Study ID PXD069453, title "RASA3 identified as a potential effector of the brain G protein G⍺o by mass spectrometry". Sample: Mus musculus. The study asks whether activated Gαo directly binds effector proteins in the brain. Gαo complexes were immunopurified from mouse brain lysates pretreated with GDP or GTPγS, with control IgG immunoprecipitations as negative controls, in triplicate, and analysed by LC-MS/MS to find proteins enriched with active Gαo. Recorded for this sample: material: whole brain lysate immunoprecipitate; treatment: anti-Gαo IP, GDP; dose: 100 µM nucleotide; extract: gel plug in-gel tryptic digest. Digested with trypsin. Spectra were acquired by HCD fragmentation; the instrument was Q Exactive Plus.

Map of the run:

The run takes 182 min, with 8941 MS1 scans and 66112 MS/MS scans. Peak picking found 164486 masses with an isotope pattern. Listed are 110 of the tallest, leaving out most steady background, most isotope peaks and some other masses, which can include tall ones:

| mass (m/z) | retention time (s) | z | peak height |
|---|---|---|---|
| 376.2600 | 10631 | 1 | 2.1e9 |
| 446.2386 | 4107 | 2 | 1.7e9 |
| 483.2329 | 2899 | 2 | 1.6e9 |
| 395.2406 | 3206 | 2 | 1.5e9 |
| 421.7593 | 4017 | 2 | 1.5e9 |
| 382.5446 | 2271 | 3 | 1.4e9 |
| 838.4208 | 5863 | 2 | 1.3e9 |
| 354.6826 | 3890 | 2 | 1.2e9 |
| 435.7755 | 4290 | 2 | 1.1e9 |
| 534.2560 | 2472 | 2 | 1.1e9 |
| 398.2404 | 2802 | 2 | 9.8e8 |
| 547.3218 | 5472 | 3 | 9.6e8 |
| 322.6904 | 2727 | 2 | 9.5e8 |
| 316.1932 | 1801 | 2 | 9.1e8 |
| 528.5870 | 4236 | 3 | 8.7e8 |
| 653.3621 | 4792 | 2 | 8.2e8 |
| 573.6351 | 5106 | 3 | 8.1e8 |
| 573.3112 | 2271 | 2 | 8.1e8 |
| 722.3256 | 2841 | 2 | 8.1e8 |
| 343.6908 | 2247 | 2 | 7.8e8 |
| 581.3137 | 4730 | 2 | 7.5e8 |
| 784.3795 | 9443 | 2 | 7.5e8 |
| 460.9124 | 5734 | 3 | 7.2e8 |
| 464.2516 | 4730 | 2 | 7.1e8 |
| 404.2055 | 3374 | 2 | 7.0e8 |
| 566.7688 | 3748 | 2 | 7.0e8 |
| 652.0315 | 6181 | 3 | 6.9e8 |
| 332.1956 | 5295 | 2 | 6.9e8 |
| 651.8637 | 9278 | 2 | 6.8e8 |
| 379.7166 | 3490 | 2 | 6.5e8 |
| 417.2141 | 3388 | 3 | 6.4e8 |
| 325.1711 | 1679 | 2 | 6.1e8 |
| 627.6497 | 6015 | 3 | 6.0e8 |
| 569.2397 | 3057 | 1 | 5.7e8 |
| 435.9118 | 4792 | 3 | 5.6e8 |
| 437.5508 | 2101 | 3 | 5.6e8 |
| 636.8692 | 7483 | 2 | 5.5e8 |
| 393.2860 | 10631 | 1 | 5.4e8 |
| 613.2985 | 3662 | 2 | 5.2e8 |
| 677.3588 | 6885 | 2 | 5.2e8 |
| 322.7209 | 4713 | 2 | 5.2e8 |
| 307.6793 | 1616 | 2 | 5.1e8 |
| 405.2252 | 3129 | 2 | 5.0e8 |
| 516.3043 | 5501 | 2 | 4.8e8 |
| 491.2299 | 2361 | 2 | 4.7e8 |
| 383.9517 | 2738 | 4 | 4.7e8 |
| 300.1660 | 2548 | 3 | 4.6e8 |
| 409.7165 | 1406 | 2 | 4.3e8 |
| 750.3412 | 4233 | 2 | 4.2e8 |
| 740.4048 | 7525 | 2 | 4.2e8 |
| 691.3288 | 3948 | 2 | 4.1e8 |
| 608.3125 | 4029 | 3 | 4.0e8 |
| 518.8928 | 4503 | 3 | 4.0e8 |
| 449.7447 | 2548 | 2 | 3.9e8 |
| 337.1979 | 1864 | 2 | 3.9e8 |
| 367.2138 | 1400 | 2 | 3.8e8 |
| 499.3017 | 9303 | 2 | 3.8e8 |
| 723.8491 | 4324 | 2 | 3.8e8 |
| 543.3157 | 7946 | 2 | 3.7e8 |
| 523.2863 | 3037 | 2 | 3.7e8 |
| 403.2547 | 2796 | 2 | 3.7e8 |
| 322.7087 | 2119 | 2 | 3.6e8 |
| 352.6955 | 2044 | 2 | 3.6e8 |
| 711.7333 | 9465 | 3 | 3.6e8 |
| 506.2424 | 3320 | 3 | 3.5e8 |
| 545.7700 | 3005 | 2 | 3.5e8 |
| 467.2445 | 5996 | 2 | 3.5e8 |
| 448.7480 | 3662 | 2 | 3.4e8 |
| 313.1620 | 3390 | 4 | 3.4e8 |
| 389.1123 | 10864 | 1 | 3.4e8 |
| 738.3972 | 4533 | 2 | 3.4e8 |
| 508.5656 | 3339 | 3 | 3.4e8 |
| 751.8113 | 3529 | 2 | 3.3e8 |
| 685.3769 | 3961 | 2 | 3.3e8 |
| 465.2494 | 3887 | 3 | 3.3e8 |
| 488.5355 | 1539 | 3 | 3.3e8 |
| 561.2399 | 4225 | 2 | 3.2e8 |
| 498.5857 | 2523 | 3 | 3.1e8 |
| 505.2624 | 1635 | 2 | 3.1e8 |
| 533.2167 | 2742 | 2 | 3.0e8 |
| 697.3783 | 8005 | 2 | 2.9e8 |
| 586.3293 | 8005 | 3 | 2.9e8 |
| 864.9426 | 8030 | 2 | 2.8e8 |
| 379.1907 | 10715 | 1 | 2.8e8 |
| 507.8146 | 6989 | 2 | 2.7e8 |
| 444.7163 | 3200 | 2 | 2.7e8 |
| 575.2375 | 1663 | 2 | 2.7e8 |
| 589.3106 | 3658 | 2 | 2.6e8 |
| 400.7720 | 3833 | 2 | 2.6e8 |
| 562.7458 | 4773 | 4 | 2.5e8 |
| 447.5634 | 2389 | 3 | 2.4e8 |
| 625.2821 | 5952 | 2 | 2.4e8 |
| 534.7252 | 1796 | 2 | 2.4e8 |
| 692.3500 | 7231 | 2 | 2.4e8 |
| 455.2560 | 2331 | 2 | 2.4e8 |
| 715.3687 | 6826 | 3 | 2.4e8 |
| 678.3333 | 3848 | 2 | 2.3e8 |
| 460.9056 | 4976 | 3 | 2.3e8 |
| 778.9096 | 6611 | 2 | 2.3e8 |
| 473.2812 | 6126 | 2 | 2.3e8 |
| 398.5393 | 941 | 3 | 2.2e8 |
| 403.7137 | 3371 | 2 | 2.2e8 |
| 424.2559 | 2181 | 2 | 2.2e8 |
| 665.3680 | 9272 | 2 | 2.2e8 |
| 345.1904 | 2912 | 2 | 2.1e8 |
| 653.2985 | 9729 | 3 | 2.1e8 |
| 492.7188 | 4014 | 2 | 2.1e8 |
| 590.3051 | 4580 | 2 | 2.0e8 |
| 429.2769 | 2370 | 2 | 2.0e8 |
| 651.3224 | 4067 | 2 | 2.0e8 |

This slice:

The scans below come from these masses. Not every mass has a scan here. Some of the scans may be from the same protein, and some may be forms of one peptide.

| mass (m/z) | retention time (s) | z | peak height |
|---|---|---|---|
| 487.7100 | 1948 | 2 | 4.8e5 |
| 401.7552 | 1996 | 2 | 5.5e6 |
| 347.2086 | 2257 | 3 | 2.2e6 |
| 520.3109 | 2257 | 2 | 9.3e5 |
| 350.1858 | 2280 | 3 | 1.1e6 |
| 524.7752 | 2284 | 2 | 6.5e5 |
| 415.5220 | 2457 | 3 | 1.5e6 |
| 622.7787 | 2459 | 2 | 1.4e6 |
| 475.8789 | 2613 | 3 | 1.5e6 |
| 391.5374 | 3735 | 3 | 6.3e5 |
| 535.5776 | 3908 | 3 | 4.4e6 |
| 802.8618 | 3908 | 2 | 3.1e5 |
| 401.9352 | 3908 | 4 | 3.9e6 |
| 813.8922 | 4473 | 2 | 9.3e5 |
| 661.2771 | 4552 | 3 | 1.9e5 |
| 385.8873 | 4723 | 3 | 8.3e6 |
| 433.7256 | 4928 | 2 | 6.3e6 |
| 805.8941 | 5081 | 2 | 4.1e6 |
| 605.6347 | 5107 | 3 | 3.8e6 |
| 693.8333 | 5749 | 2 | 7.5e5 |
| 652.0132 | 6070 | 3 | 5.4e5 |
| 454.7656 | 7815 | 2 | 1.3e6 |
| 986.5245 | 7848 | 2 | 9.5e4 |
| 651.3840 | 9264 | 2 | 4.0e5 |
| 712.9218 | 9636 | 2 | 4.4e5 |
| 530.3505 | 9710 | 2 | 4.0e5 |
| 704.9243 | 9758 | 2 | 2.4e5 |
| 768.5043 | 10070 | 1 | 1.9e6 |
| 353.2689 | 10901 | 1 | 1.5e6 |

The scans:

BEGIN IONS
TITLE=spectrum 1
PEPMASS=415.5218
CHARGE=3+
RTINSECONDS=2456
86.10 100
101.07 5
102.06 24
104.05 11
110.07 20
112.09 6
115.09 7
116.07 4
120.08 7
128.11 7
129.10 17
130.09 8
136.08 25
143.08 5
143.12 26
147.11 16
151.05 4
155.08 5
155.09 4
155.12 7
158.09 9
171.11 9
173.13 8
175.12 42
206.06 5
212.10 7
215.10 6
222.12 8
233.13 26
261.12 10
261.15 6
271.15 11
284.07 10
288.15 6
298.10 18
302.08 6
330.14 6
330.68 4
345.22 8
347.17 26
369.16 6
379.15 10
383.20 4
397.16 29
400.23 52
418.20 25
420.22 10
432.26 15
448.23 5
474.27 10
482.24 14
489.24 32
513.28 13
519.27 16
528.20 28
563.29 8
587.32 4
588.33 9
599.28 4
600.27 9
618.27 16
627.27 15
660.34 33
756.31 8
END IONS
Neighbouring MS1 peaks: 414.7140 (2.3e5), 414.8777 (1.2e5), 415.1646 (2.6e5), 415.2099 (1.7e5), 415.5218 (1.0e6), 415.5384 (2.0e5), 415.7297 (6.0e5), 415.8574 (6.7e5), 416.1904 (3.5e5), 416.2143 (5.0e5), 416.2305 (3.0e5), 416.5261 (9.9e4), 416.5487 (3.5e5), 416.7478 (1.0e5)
Top candidate: HC(+57.02)VMVEAAGDR [firm, 99%]
From: Chaperone Ric-8A (Ric8a, Q3TIR3)
Peaks accounted for: 102.06 Imm-E, 104.05 Imm-M, 110.07 Imm-H, 112.09 Imm-R-17, 158.09 y1-17, 175.12 y1, 298.10 b2, 330.14 y3-17, 347.17 y3, 379.15 b3-18, 397.16 b3, 418.20 y4, 489.24 y5, 528.20 b4, 599.28 a5, 600.27 y6-18, 627.27 b5, 756.31 b6

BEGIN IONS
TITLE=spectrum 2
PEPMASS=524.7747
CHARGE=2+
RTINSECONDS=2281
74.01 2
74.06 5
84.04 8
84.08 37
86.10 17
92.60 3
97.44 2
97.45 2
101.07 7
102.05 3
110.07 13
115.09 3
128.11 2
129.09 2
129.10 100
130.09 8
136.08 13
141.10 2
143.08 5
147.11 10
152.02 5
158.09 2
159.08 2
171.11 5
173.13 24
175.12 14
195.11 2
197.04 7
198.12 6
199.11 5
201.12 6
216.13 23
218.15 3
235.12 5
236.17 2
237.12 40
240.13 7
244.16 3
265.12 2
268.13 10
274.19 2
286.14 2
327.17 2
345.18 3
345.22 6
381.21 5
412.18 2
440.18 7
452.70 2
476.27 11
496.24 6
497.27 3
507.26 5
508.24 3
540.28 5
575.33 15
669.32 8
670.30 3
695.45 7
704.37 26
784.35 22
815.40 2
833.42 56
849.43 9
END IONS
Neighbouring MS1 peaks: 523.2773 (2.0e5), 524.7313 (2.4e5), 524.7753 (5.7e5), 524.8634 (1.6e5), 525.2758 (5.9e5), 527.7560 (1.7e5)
Top candidate: SKEEVMAVR [firm, 99%]
From: Ecotropic viral integration site 5 like (Evi5l, H3BKQ3)
Peaks accounted for: 84.04 Imm-E-18, 84.08 Imm-K-17, 102.05 Imm-E, 158.09 y1-17, 175.12 y1, 198.12 b2-18, 199.11 b2-17, 216.13 b2, 274.19 y2, 327.17 b3-18, 345.18 b3, 345.22 y3, 476.27 y4, 575.33 y5, 704.37 y6, 833.42 y7

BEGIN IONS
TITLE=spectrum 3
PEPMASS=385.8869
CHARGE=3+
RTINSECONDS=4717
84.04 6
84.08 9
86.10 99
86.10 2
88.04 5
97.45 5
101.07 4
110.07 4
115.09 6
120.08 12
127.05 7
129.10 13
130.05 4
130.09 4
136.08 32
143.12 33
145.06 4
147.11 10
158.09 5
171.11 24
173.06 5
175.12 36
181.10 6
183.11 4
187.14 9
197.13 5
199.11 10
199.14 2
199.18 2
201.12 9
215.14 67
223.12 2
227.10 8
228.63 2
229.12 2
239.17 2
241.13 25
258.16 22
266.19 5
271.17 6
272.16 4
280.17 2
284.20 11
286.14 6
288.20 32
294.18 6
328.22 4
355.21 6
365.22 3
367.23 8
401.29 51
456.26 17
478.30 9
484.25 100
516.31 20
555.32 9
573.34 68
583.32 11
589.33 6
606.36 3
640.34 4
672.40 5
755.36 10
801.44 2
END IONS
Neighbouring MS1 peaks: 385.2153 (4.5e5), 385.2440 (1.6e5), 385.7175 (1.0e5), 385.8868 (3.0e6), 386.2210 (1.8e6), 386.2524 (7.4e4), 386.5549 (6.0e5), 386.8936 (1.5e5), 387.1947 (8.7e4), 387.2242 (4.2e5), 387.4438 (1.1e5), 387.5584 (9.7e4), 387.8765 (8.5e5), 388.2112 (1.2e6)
Top candidate: TRPEVGDLLR [firm, 99%]
From: Chaperone Ric-8A (Ric8a, Q3TIR3)
Peaks accounted for: 84.04 Imm-E-18, 86.10 Imm-L/I, 88.04 Imm-D, 145.06 internal GD-28, 158.09 y1-17, 173.06 internal GD, 175.12 y1, 199.11 internal PE-28, 201.12 internal EV-28, 227.10 internal PE, 229.12 internal EV, 241.13 b2-17, 258.16 b2, 271.17 y2-17, 286.14 internal EVG, 288.20 y2, 355.21 b3, 401.29 y3, 456.26 a4, 484.25 b4, 516.31 y4, 555.32 y5-18, 573.34 y5, 583.32 b5, 640.34 b6, 672.40 y6, 755.36 b7, 801.44 y7

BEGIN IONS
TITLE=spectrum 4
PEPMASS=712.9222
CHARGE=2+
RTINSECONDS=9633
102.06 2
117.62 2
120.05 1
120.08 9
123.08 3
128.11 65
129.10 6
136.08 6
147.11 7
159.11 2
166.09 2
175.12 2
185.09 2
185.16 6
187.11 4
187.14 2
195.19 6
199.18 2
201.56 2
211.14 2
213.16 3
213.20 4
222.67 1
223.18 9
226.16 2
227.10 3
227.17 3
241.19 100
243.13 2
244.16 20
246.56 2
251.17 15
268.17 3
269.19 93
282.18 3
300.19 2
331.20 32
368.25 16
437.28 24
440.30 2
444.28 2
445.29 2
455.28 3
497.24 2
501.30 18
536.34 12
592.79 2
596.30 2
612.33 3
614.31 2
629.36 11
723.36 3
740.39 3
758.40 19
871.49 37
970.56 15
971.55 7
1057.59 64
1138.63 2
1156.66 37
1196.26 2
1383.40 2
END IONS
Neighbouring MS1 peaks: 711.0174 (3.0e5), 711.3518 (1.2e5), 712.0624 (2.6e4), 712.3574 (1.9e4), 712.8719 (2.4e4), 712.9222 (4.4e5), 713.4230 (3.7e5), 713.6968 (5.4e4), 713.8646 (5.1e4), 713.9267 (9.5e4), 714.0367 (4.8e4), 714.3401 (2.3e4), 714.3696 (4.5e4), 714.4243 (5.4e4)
Top candidate: (+42.01)-LLVSVLEQGLSPK [fair, 70%]
From: Chaperone Ric-8A (Ric8a, Q3TIR3), if the peptide is right
Peaks accounted for: 102.06 Imm-E, 128.11 a1, 129.10 y1-18, 147.11 y1, 159.11 internal VS-28, 185.09 internal SP, 185.16 internal LV-28, 187.11 internal VS, 213.16 internal LV, 226.16 y2-18, 241.19 a2, 243.13 internal LE, 244.16 y2, 251.17 b2-18, 269.19 b2, 282.18 internal LVS-18, 300.19 internal LVS, 331.20 y3, 368.25 b3, 437.28 b4-18, 444.28 y4, 455.28 b4, 501.30 y5, 536.34 b5-18, 612.33 y6-17, 629.36 y6, 740.39 y7-18, 758.40 y7, 871.49 y8, 970.56 y9, 1057.59 y10, 1156.66 y11

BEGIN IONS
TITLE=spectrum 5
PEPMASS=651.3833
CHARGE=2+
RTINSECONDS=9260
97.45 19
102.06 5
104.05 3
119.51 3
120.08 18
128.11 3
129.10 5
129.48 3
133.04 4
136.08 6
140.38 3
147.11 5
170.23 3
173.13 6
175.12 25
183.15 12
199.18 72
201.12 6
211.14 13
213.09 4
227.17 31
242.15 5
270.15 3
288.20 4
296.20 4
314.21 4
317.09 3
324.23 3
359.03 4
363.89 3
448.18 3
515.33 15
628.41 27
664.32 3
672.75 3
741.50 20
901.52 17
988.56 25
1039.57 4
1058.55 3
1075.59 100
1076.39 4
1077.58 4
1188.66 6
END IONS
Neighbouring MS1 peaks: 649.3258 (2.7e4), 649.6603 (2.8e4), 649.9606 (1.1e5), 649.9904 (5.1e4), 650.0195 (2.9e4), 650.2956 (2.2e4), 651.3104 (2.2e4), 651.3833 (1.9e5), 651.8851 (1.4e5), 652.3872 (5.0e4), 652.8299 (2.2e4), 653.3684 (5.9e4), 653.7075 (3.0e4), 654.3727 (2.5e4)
Top candidate: ILSSC(+57.02)LLNLIR [firm, 99%]
From: Exocyst complex component 6 (Exoc6, Q8R313)
Peaks accounted for: 133.04 Imm-C(cam), 173.13 internal LS-28, 175.12 y1, 199.18 a2, 201.12 internal LS, 227.17 b2, 288.20 y2, 296.20 b3-18, 314.21 b3, 448.18 internal LSSC(+57.02), 515.33 y4, 628.41 y5, 741.50 y6, 901.52 y7, 988.56 y8, 1058.55 y9-17, 1075.59 y9, 1188.66 y10

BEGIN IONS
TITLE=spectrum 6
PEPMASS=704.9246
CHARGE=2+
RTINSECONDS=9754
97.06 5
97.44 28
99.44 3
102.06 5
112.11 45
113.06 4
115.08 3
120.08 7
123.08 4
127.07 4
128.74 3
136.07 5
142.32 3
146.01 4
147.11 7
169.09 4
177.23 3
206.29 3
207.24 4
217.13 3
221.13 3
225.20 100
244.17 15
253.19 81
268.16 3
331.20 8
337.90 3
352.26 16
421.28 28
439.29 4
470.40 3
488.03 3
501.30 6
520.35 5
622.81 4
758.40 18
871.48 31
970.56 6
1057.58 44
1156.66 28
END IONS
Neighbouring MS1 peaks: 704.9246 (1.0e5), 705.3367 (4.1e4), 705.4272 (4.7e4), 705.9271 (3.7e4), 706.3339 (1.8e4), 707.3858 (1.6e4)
Top candidate: (+26.02)-LLVSVLEQGLSPK [good, 85%]
From: Chaperone Ric-8A (Ric8a, Q3TIR3)
Peaks accounted for: 102.06 Imm-E, 112.11 a1, 147.11 y1, 225.20 a2, 244.17 y2, 253.19 b2, 331.20 y3, 352.26 b3, 421.28 b4-18, 439.29 b4, 501.30 y5, 520.35 b5-18, 758.40 y7, 871.48 y8, 970.56 y9, 1057.58 y10, 1156.66 y11

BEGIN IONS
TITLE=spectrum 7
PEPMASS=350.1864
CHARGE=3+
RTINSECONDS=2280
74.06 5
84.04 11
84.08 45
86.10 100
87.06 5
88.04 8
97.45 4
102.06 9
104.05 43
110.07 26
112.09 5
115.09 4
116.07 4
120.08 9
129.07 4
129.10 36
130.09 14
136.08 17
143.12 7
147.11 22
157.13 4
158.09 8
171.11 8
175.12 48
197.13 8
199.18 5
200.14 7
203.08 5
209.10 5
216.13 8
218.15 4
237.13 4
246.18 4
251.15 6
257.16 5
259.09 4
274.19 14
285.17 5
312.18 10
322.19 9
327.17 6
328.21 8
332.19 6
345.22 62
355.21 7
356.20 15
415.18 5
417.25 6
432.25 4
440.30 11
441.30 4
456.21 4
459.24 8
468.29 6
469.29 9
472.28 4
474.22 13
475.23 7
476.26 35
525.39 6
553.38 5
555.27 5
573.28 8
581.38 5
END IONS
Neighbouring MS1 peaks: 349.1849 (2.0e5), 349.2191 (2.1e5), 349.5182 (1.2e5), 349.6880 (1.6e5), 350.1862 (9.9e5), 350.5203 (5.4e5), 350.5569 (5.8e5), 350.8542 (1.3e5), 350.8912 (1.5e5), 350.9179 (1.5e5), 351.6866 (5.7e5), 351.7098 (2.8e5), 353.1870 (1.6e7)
The same neutral mass as scan 2, in a different charge state and at about the same time. Recurring here: scan 2's b2, y1, y2, y3 and y4.
Top candidate: SKEEVMAVR [firm, 99%]
From: Ecotropic viral integration site 5 like (Evi5l, H3BKQ3)
Peaks accounted for: 84.04 Imm-E-18, 84.08 Imm-K-17, 102.06 Imm-E, 104.05 Imm-M, 112.09 Imm-R-17, 158.09 y1-17, 175.12 y1, 216.13 b2, 257.16 y2-17, 274.19 y2, 327.17 b3-18, 345.22 y3, 456.21 b4-18, 474.22 b4, 476.26 y4, 555.27 b5-18, 573.28 b5

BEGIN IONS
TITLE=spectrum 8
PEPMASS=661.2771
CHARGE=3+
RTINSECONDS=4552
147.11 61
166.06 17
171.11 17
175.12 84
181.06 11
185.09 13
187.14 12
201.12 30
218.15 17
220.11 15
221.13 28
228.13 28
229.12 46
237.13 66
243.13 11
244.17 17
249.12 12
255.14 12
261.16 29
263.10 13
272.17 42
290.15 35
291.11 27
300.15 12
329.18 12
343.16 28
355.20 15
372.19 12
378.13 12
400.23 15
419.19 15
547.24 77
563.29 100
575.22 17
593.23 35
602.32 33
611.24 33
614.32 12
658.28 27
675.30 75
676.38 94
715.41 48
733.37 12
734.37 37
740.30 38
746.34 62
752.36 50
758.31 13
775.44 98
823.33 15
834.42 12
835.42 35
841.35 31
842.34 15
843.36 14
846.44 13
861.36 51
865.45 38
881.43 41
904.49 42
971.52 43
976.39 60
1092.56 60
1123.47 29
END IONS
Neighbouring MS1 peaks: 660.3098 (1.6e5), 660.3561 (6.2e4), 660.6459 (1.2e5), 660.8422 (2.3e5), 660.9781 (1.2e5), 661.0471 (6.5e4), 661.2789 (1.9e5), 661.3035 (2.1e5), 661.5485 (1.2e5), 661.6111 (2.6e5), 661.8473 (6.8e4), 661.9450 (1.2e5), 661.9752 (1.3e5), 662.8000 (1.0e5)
Top candidate: (+42.01)-EHSQSFTFDDAQQEDR [fair, 80%]
From: Chaperone Ric-8A (Ric8a, Q3TIR3), if the peptide is right
Peaks accounted for: 175.12 y1, 290.15 y2, 291.11 b2-18, 378.13 internal FDD, 419.19 y3, 547.24 y4, 593.23 b5-18, 611.24 b5, 658.28 y5-17, 675.30 y5, 740.30 b6-18, 746.34 y6, 758.31 b6, 841.35 b7-18, 842.34 b7-17, 843.36 y7-18, 861.36 y7, 976.39 y8, 1123.47 y9

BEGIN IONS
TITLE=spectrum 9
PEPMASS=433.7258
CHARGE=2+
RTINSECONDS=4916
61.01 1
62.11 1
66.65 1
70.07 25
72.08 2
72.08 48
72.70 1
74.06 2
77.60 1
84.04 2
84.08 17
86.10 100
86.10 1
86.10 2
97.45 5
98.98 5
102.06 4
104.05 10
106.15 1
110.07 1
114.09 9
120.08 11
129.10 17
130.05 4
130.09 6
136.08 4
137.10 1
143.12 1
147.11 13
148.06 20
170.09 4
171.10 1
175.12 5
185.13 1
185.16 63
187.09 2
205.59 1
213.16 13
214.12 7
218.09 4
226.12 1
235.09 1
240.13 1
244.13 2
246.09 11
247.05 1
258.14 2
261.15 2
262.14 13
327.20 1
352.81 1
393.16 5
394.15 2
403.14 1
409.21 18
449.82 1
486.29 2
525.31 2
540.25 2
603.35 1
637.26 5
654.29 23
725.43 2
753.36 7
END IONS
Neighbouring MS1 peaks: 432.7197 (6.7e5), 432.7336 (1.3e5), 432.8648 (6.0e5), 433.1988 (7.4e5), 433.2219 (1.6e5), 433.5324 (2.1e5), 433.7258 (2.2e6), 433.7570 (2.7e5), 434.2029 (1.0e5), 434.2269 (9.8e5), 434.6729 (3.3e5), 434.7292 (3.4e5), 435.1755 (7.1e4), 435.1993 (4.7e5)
Top candidate: LVNMFDK [firm, 99%]
From: Chaperone Ric-8A (Ric8a, Q3TIR3)
Peaks accounted for: 72.08 Imm-V, 84.08 Imm-K-17, 86.10 Imm-L/I, 104.05 Imm-M, 120.08 Imm-F, 129.10 y1-18, 130.09 y1-17, 147.11 y1, 185.16 a2, 213.16 b2, 214.12 internal VN, 218.09 internal NM-28, 244.13 y2-18, 246.09 internal NM, 262.14 y2, 327.20 b3, 393.16 internal NMF, 409.21 y3, 540.25 y4, 637.26 y5-17, 654.29 y5, 753.36 y6

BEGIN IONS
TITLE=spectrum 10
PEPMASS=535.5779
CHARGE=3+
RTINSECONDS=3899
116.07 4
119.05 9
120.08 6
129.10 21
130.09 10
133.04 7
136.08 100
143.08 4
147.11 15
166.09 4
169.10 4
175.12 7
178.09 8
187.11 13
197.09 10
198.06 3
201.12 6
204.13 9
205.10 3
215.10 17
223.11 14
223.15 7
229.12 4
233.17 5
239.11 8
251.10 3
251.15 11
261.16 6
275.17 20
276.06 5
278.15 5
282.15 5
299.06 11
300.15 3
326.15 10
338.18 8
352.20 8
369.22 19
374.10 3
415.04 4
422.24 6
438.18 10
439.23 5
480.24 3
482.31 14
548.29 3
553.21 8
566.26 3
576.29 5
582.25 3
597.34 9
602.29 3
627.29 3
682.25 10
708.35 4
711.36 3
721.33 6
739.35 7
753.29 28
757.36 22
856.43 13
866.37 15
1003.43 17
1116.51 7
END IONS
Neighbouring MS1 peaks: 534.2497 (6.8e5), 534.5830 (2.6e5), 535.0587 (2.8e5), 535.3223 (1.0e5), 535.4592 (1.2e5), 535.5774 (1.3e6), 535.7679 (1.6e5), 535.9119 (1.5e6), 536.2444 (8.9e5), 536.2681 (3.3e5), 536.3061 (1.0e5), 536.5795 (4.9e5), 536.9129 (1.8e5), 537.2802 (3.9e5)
Top candidate: YSTHLHLAEDC(+57.02)MK [firm, 99%]
From: Syntaxin-binding protein 1 (Stxbp1, O08599)
Peaks accounted for: 129.10 y1-18, 130.09 y1-17, 133.04 Imm-C(cam), 136.08 Imm-Y, 147.11 y1, 223.11 a2, 223.15 internal HL-28, 239.11 internal TH, 251.10 b2, 251.15 internal HL, 276.06 internal DC(+57.02), 278.15 y2, 326.15 internal STH, 352.20 internal THL, 438.18 y3, 553.21 y4, 602.29 b5, 627.29 y10^2, 682.25 y5, 711.36 a6, 721.33 y12^2, 739.35 b6, 753.29 y6, 866.37 y7, 1003.43 y8, 1116.51 y9

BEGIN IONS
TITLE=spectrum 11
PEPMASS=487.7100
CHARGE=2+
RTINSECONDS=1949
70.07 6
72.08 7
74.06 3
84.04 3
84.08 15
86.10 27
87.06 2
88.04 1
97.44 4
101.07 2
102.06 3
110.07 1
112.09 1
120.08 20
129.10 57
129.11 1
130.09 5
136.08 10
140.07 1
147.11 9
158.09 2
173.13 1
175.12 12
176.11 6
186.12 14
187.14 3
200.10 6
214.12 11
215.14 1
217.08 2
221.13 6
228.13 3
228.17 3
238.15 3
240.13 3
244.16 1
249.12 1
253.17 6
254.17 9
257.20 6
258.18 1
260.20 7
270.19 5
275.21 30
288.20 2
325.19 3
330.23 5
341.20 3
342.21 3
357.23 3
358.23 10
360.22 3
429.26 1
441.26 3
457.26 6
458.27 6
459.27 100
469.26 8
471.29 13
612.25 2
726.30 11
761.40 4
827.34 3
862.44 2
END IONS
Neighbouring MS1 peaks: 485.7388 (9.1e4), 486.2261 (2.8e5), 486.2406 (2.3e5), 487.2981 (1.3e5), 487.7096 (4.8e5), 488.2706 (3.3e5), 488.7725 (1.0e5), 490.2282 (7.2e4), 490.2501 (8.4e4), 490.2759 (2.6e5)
Top candidate: FTNNC(+57.02)YR [good, 90%]
From: Sodium-dependent dopamine transporter (Slc6a3, Q61327)
Peaks accounted for: 74.06 Imm-T, 87.06 Imm-N, 112.09 Imm-R-17, 120.08 Imm-F, 136.08 Imm-Y, 158.09 y1-17, 175.12 y1, 221.13 a2, 249.12 b2, 612.25 y4, 726.30 y5, 827.34 y6

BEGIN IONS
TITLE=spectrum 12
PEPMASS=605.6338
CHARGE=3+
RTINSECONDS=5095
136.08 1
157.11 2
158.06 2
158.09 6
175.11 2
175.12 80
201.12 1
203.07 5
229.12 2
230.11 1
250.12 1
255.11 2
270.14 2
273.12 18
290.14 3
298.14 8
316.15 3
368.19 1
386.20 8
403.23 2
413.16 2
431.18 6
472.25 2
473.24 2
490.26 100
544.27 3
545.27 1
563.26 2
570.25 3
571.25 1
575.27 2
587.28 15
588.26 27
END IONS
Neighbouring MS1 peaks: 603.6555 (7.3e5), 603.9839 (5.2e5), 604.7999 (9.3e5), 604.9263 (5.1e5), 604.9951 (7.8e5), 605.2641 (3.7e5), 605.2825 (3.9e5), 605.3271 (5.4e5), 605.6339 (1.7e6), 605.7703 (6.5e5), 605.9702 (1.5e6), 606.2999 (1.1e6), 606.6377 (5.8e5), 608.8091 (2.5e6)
Top candidate: no reliable match

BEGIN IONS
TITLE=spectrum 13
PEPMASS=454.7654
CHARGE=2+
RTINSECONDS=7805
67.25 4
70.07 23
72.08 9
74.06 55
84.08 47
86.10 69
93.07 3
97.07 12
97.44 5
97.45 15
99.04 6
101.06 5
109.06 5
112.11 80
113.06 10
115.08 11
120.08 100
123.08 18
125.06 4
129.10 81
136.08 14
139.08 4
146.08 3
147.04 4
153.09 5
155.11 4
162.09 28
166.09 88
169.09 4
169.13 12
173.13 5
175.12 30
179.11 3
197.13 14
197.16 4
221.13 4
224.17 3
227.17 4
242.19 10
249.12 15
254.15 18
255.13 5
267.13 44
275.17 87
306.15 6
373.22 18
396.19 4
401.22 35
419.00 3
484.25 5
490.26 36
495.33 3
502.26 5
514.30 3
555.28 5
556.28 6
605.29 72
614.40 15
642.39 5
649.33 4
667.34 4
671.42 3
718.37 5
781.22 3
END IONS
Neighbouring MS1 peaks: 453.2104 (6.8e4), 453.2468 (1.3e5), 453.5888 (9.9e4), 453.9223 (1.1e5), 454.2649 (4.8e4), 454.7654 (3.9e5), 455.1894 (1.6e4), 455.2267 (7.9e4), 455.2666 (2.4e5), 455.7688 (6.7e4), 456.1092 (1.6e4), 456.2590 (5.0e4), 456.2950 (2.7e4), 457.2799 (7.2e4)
Top candidate: no reliable match

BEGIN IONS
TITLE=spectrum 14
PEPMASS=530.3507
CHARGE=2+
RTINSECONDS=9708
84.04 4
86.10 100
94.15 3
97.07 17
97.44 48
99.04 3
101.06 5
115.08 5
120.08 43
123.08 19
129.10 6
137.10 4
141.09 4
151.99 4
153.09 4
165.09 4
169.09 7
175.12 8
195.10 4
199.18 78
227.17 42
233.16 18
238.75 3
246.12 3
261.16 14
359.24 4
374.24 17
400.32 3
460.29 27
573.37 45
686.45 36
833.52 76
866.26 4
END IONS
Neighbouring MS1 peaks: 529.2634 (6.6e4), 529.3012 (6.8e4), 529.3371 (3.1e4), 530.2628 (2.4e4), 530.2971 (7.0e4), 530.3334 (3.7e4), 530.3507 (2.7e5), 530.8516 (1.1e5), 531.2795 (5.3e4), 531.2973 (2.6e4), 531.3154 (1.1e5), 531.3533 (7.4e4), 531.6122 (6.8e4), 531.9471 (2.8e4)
Top candidate: LLFLLTALR [firm, 99%]
From: Chaperone Ric-8A (Ric8a, Q3TIR3)
Peaks accounted for: 86.10 Imm-L/I, 120.08 Imm-F, 175.12 y1, 199.18 a2, 227.17 b2, 233.16 internal LF-28, 261.16 internal LF, 359.24 y3, 374.24 b3, 460.29 y4, 573.37 y5, 686.45 y6, 833.52 y7

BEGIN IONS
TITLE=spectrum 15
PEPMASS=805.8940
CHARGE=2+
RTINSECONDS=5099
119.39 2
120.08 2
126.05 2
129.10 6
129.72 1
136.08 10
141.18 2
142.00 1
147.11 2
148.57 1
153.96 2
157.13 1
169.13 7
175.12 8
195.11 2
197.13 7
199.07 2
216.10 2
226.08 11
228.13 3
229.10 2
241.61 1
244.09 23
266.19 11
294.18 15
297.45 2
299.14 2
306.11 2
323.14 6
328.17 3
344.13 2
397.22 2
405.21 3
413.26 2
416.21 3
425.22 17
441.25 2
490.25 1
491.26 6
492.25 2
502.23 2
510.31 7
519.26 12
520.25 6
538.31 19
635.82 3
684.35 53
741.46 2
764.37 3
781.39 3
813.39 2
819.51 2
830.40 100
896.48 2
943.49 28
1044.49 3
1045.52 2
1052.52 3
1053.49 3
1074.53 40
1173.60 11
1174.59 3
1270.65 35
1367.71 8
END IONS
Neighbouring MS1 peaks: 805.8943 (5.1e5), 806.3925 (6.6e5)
Top candidate: ENPPVMLPAQETER [firm, 99%]
From: Chaperone Ric-8A (Ric8a, Q3TIR3)
Peaks accounted for: 169.13 internal PV-28, 175.12 y1, 195.11 internal PP, 197.13 internal PV, 216.10 a2, 226.08 b2-18, 244.09 b2, 294.18 internal PPV, 323.14 b3-18, 328.17 internal PVM, 405.21 y3, 425.22 internal PPVM, 441.25 internal PVML, 519.26 b5-18, 520.25 b5-17, 538.31 internal PPVML, 635.82 y11^2, 684.35 y12^2, 764.37 b7-17, 781.39 b7, 830.40 y7, 943.49 y8, 1074.53 y9, 1173.60 y10, 1270.65 y11, 1367.71 y12

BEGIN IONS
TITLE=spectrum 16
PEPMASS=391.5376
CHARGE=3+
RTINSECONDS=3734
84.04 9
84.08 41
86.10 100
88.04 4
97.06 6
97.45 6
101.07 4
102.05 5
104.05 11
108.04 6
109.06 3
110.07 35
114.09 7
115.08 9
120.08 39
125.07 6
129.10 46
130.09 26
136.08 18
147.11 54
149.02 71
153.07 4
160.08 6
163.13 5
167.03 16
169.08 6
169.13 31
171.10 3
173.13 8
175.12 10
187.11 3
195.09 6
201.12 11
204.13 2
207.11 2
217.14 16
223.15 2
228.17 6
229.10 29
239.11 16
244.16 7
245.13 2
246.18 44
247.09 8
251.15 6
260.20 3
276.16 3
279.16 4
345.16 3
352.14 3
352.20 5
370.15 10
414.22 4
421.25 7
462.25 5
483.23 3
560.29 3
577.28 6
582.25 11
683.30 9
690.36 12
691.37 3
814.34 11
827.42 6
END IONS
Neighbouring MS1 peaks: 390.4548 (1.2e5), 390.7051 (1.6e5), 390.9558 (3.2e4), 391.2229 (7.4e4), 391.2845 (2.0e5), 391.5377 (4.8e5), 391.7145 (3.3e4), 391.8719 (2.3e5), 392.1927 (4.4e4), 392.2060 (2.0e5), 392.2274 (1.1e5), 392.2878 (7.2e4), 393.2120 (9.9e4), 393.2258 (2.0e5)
Top candidate: LMTHLDTDVK [firm, 99%]
From: Chaperone Ric-8A (Ric8a, Q3TIR3)
Peaks accounted for: 84.08 Imm-K-17, 86.10 Imm-L/I, 88.04 Imm-D, 104.05 Imm-M, 110.07 Imm-H, 129.10 y1-18, 130.09 y1-17, 147.11 y1, 217.14 a2, 228.17 y2-18, 245.13 b2, 246.18 y2, 352.14 internal MTH-18, 352.20 internal THL, 370.15 internal MTH, 414.22 y7^2, 462.25 y4, 483.23 b4, 577.28 y5, 690.36 y6, 827.42 y7

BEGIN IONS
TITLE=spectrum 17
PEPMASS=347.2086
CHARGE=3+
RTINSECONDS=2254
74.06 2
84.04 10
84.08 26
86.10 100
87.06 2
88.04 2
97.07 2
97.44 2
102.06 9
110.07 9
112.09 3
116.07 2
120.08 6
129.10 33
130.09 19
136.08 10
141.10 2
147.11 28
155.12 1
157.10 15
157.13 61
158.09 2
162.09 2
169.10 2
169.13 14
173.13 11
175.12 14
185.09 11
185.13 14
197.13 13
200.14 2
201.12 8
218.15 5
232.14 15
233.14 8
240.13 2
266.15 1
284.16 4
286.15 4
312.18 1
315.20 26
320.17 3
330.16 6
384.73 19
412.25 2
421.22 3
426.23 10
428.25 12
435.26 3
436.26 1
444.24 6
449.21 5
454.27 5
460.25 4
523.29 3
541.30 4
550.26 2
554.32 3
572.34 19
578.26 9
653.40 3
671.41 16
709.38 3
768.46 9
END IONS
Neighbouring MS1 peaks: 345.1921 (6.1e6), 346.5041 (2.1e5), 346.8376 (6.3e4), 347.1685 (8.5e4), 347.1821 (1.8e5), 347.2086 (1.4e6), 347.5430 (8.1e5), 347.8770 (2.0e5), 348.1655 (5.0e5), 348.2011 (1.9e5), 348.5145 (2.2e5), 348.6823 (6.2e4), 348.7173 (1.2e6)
Top candidate: ALSPVKEPAK [firm, 99%]
From: Synaptopodin (Synpo, Q8CC35)
Peaks accounted for: 74.06 y1^2, 84.04 Imm-E-18, 84.08 Imm-K-17, 86.10 Imm-L/I, 102.06 Imm-E, 129.10 y1-18, 130.09 y1-17, 141.10 internal PA-28, 147.11 y1, 157.10 internal SP-28, 157.13 a2, 169.10 internal PA, 169.13 internal PV-28, 185.09 internal SP, 185.13 b2, 197.13 internal PV, 200.14 y2-18, 201.12 y2-17, 218.15 y2, 266.15 internal SPV-18, 284.16 internal SPV, 315.20 y3, 384.73 y7^2, 412.25 internal SPVK, 426.23 y4-18, 428.25 y8^2, 444.24 y4, 454.27 internal PVKE, 554.32 y5-18, 572.34 y5, 653.40 y6-18, 671.41 y6, 768.46 y7

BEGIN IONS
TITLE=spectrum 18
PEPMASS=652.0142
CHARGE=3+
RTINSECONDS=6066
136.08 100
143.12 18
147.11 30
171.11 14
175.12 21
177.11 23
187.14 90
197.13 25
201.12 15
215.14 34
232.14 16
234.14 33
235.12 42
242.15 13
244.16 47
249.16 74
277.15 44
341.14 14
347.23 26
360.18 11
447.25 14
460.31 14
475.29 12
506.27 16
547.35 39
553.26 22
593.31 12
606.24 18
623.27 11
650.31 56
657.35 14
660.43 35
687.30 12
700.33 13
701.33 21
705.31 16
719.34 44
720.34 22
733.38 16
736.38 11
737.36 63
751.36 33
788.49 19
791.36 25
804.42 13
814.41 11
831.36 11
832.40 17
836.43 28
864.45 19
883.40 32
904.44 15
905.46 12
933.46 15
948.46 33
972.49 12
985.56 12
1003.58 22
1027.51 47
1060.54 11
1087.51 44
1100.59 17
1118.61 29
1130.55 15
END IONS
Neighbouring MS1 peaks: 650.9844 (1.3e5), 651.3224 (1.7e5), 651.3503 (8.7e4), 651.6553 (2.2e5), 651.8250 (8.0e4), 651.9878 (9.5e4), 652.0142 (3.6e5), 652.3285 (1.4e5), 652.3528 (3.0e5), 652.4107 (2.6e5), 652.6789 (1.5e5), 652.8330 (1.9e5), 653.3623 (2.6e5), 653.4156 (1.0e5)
Top candidate: HPSLASSGVN(+0.98)GGTQLSILSK [firm, 99%]
From: Pituitary adenylate cyclase-activating polypeptide type I receptor (Adcyap1r1, P70205)
Peaks accounted for: 147.11 y1, 234.14 y2, 235.12 b2, 347.23 y3, 360.18 b8-18^2, 460.31 y4, 506.27 b5, 547.35 y5, 593.31 b6, 660.43 y6, 719.34 b8-18, 737.36 b8, 788.49 y7, 836.43 b9, 985.56 y10-18, 1003.58 y10, 1100.59 y11-18, 1118.61 y11

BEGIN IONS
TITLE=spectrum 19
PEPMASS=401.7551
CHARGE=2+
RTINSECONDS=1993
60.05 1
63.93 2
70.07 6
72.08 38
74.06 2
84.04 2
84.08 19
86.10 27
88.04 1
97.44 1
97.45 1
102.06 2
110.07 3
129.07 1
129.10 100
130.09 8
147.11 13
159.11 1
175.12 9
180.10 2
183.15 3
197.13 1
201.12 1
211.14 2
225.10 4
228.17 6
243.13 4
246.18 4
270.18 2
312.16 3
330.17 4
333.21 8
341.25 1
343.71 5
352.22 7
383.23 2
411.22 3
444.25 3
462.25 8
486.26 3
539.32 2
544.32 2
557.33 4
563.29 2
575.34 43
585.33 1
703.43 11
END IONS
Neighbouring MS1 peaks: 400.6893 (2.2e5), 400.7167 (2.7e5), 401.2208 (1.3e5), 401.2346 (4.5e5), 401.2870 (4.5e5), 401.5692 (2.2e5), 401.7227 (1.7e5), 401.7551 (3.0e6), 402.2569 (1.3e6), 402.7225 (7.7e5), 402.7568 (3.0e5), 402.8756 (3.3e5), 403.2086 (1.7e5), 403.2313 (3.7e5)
Top candidate: VKIESVK [good, 90%]
From: Microtubule-associated protein 2 (Map2, P20357)
Peaks accounted for: 60.05 Imm-S, 72.08 Imm-V, 84.04 Imm-E-18, 84.08 Imm-K-17, 86.10 Imm-L/I, 102.06 Imm-E, 129.10 y1-18, 130.09 y1-17, 147.11 y1, 211.14 b2-17, 228.17 b2, 243.13 internal IE, 246.18 y2, 312.16 internal IES-18, 330.17 internal IES, 333.21 y3, 341.25 b3, 343.71 y6-17^2, 352.22 y6^2, 444.25 y4-18, 462.25 y4, 539.32 b5-18, 557.33 b5, 575.34 y5, 703.43 y6

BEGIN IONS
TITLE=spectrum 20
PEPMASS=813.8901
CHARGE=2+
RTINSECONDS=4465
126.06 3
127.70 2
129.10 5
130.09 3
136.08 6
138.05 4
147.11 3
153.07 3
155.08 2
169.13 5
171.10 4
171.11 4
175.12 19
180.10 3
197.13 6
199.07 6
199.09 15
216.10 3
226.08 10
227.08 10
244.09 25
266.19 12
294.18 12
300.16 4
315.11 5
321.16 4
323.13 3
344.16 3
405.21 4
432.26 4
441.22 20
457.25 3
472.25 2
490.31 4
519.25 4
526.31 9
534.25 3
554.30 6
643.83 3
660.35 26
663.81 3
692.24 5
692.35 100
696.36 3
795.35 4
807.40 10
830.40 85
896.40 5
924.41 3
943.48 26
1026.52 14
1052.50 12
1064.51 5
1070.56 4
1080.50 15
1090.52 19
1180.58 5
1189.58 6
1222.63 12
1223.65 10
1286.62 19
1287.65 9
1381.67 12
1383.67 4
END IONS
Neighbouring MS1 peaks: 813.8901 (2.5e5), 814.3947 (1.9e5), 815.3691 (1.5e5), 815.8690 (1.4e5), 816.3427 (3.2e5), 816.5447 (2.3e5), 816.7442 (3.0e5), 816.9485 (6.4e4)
Against scan 15, this peptide measures about 15.99 Da heavier. The peaks in common include scan 15's b2, y1, y3, y7 and y8. Moved by the same mass, divided by the ion's charge: scan 15's y9 to 1090.52, y10 to 1189.58, y11 to 1286.62, y11^2 to 643.83, y12^2 to 692.35.
Top candidate: ENPPVM(+15.99)LPAQETER [firm, 99%]
From: Chaperone Ric-8A (Ric8a, Q3TIR3)
Peaks accounted for: 169.13 internal PV-28, 175.12 y1, 197.13 internal PV, 216.10 a2, 226.08 b2-18, 244.09 b2, 294.18 internal PPV, 323.13 b3-18, 344.16 internal PVM(+15.99), 405.21 y3, 441.22 internal PPVM(+15.99), 457.25 internal PVM(+15.99)L, 519.25 b5-18, 534.25 y4, 554.30 internal PPVM(+15.99)L, 643.83 y11^2, 660.35 y12-64^2, 692.35 y12^2, 830.40 y7, 943.48 y8, 1026.52 y9-64, 1090.52 y9, 1189.58 y10, 1222.63 y11-64, 1286.62 y11, 1383.67 y12

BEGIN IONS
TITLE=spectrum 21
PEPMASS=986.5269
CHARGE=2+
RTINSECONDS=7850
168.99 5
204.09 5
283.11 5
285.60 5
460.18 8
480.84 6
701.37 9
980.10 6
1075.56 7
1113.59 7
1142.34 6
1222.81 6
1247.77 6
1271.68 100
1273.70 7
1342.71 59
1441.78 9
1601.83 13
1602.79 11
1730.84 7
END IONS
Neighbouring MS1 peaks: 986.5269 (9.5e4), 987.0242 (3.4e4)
Top candidate: LKEC(+57.02)VAPVLNVLTEC(+57.02)AR [good, 90%]
From: Chaperone Ric-8A (Ric8a, Q3TIR3)
Peaks accounted for: 460.18 internal EC(+57.02)VA, 701.37 b6, 1075.56 y9, 1271.68 y11, 1342.71 y12, 1441.78 y13, 1601.83 y14, 1730.84 y15

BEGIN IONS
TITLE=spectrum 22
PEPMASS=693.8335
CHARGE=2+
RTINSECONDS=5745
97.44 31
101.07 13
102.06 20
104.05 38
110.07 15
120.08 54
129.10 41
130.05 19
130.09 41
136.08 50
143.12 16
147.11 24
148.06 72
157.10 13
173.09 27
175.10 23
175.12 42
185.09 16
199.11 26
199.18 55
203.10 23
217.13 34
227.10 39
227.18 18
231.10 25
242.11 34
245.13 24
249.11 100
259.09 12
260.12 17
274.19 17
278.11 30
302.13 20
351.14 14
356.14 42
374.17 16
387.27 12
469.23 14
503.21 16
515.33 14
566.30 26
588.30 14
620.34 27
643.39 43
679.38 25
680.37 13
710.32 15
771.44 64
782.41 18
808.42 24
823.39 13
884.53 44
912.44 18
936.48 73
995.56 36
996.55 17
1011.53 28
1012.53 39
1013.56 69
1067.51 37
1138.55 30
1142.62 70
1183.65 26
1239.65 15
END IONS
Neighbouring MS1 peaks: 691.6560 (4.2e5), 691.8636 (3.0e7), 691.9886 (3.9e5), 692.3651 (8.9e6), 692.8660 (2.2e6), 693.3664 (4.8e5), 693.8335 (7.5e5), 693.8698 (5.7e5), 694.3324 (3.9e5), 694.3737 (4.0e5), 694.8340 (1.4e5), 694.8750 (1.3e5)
Top candidate: LLSDHIEQMATE [firm, 99%]
From: Uncharacterized protein KIAA0513 (Kiaa0513, Q8R0A7)
Peaks accounted for: 101.07 Imm-Q, 102.06 Imm-E, 104.05 Imm-M, 110.07 Imm-H, 130.05 y1-18, 148.06 y1, 199.18 a2, 227.18 b2, 231.10 y2-18, 249.11 y2, 302.13 y3-18, 566.30 b5, 679.38 b6, 808.42 b7, 936.48 b8, 1067.51 b9, 1138.55 b10

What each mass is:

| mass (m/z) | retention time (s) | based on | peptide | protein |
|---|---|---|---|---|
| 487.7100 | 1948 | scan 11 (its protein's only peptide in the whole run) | FTNNC(+57.02)YR | Slc6a3 (rests on one peptide) |
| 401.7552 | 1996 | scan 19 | VKIESVK | Map2 |
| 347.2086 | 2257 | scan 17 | ALSPVKEPAK | Synpo |
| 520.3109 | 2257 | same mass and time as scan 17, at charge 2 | ALSPVKEPAK | Synpo |
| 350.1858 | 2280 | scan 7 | SKEEVMAVR | Evi5l |
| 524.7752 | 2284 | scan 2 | SKEEVMAVR | Evi5l |
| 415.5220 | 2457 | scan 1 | HC(+57.02)VMVEAAGDR | Ric8a |
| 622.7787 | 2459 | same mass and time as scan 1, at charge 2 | HC(+57.02)VMVEAAGDR | Ric8a |
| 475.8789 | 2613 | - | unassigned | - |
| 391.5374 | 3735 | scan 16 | LMTHLDTDVK | Ric8a |
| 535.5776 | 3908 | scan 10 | YSTHLHLAEDC(+57.02)MK | Stxbp1 |
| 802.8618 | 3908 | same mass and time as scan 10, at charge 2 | YSTHLHLAEDC(+57.02)MK | Stxbp1 |
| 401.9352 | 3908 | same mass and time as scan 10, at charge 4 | YSTHLHLAEDC(+57.02)MK | Stxbp1 |
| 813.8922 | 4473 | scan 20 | ENPPVM(+15.99)LPAQETER | Ric8a |
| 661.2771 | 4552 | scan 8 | (+42.01)-EHSQSFTFDDAQQEDR (uncertain) | Ric8a, if the peptide is right |
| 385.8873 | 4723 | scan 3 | TRPEVGDLLR | Ric8a |
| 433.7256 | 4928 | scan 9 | LVNMFDK | Ric8a |
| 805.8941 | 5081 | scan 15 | ENPPVMLPAQETER | Ric8a |
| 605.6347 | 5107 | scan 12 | unassigned | - |
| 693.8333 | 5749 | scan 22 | LLSDHIEQMATE | Kiaa0513 |
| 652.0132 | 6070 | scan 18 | HPSLASSGVN(+0.98)GGTQLSILSK | Adcyap1r1 |
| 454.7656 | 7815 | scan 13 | unassigned | - |
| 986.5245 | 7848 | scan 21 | LKEC(+57.02)VAPVLNVLTEC(+57.02)AR | Ric8a |
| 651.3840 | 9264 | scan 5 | ILSSC(+57.02)LLNLIR | Exoc6 |
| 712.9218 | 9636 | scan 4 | (+42.01)-LLVSVLEQGLSPK (uncertain) | Ric8a, if the peptide is right |
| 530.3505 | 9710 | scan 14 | LLFLLTALR | Ric8a |
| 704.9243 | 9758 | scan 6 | (+26.02)-LLVSVLEQGLSPK | Ric8a |
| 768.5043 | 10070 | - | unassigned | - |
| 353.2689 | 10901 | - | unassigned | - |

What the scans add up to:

- Scans 1, 3, 6, 9, 14, 15, 16, 20 and 21: 8 peptides of Chaperone Ric-8A (Ric8a, Q3TIR3). These scans cover residues 49-61, 167-175, 206-219, 256-266, 326-342, 364-373, 379-388 and 482-488 of its 530 residues. Scans 4 and 8 may belong here too.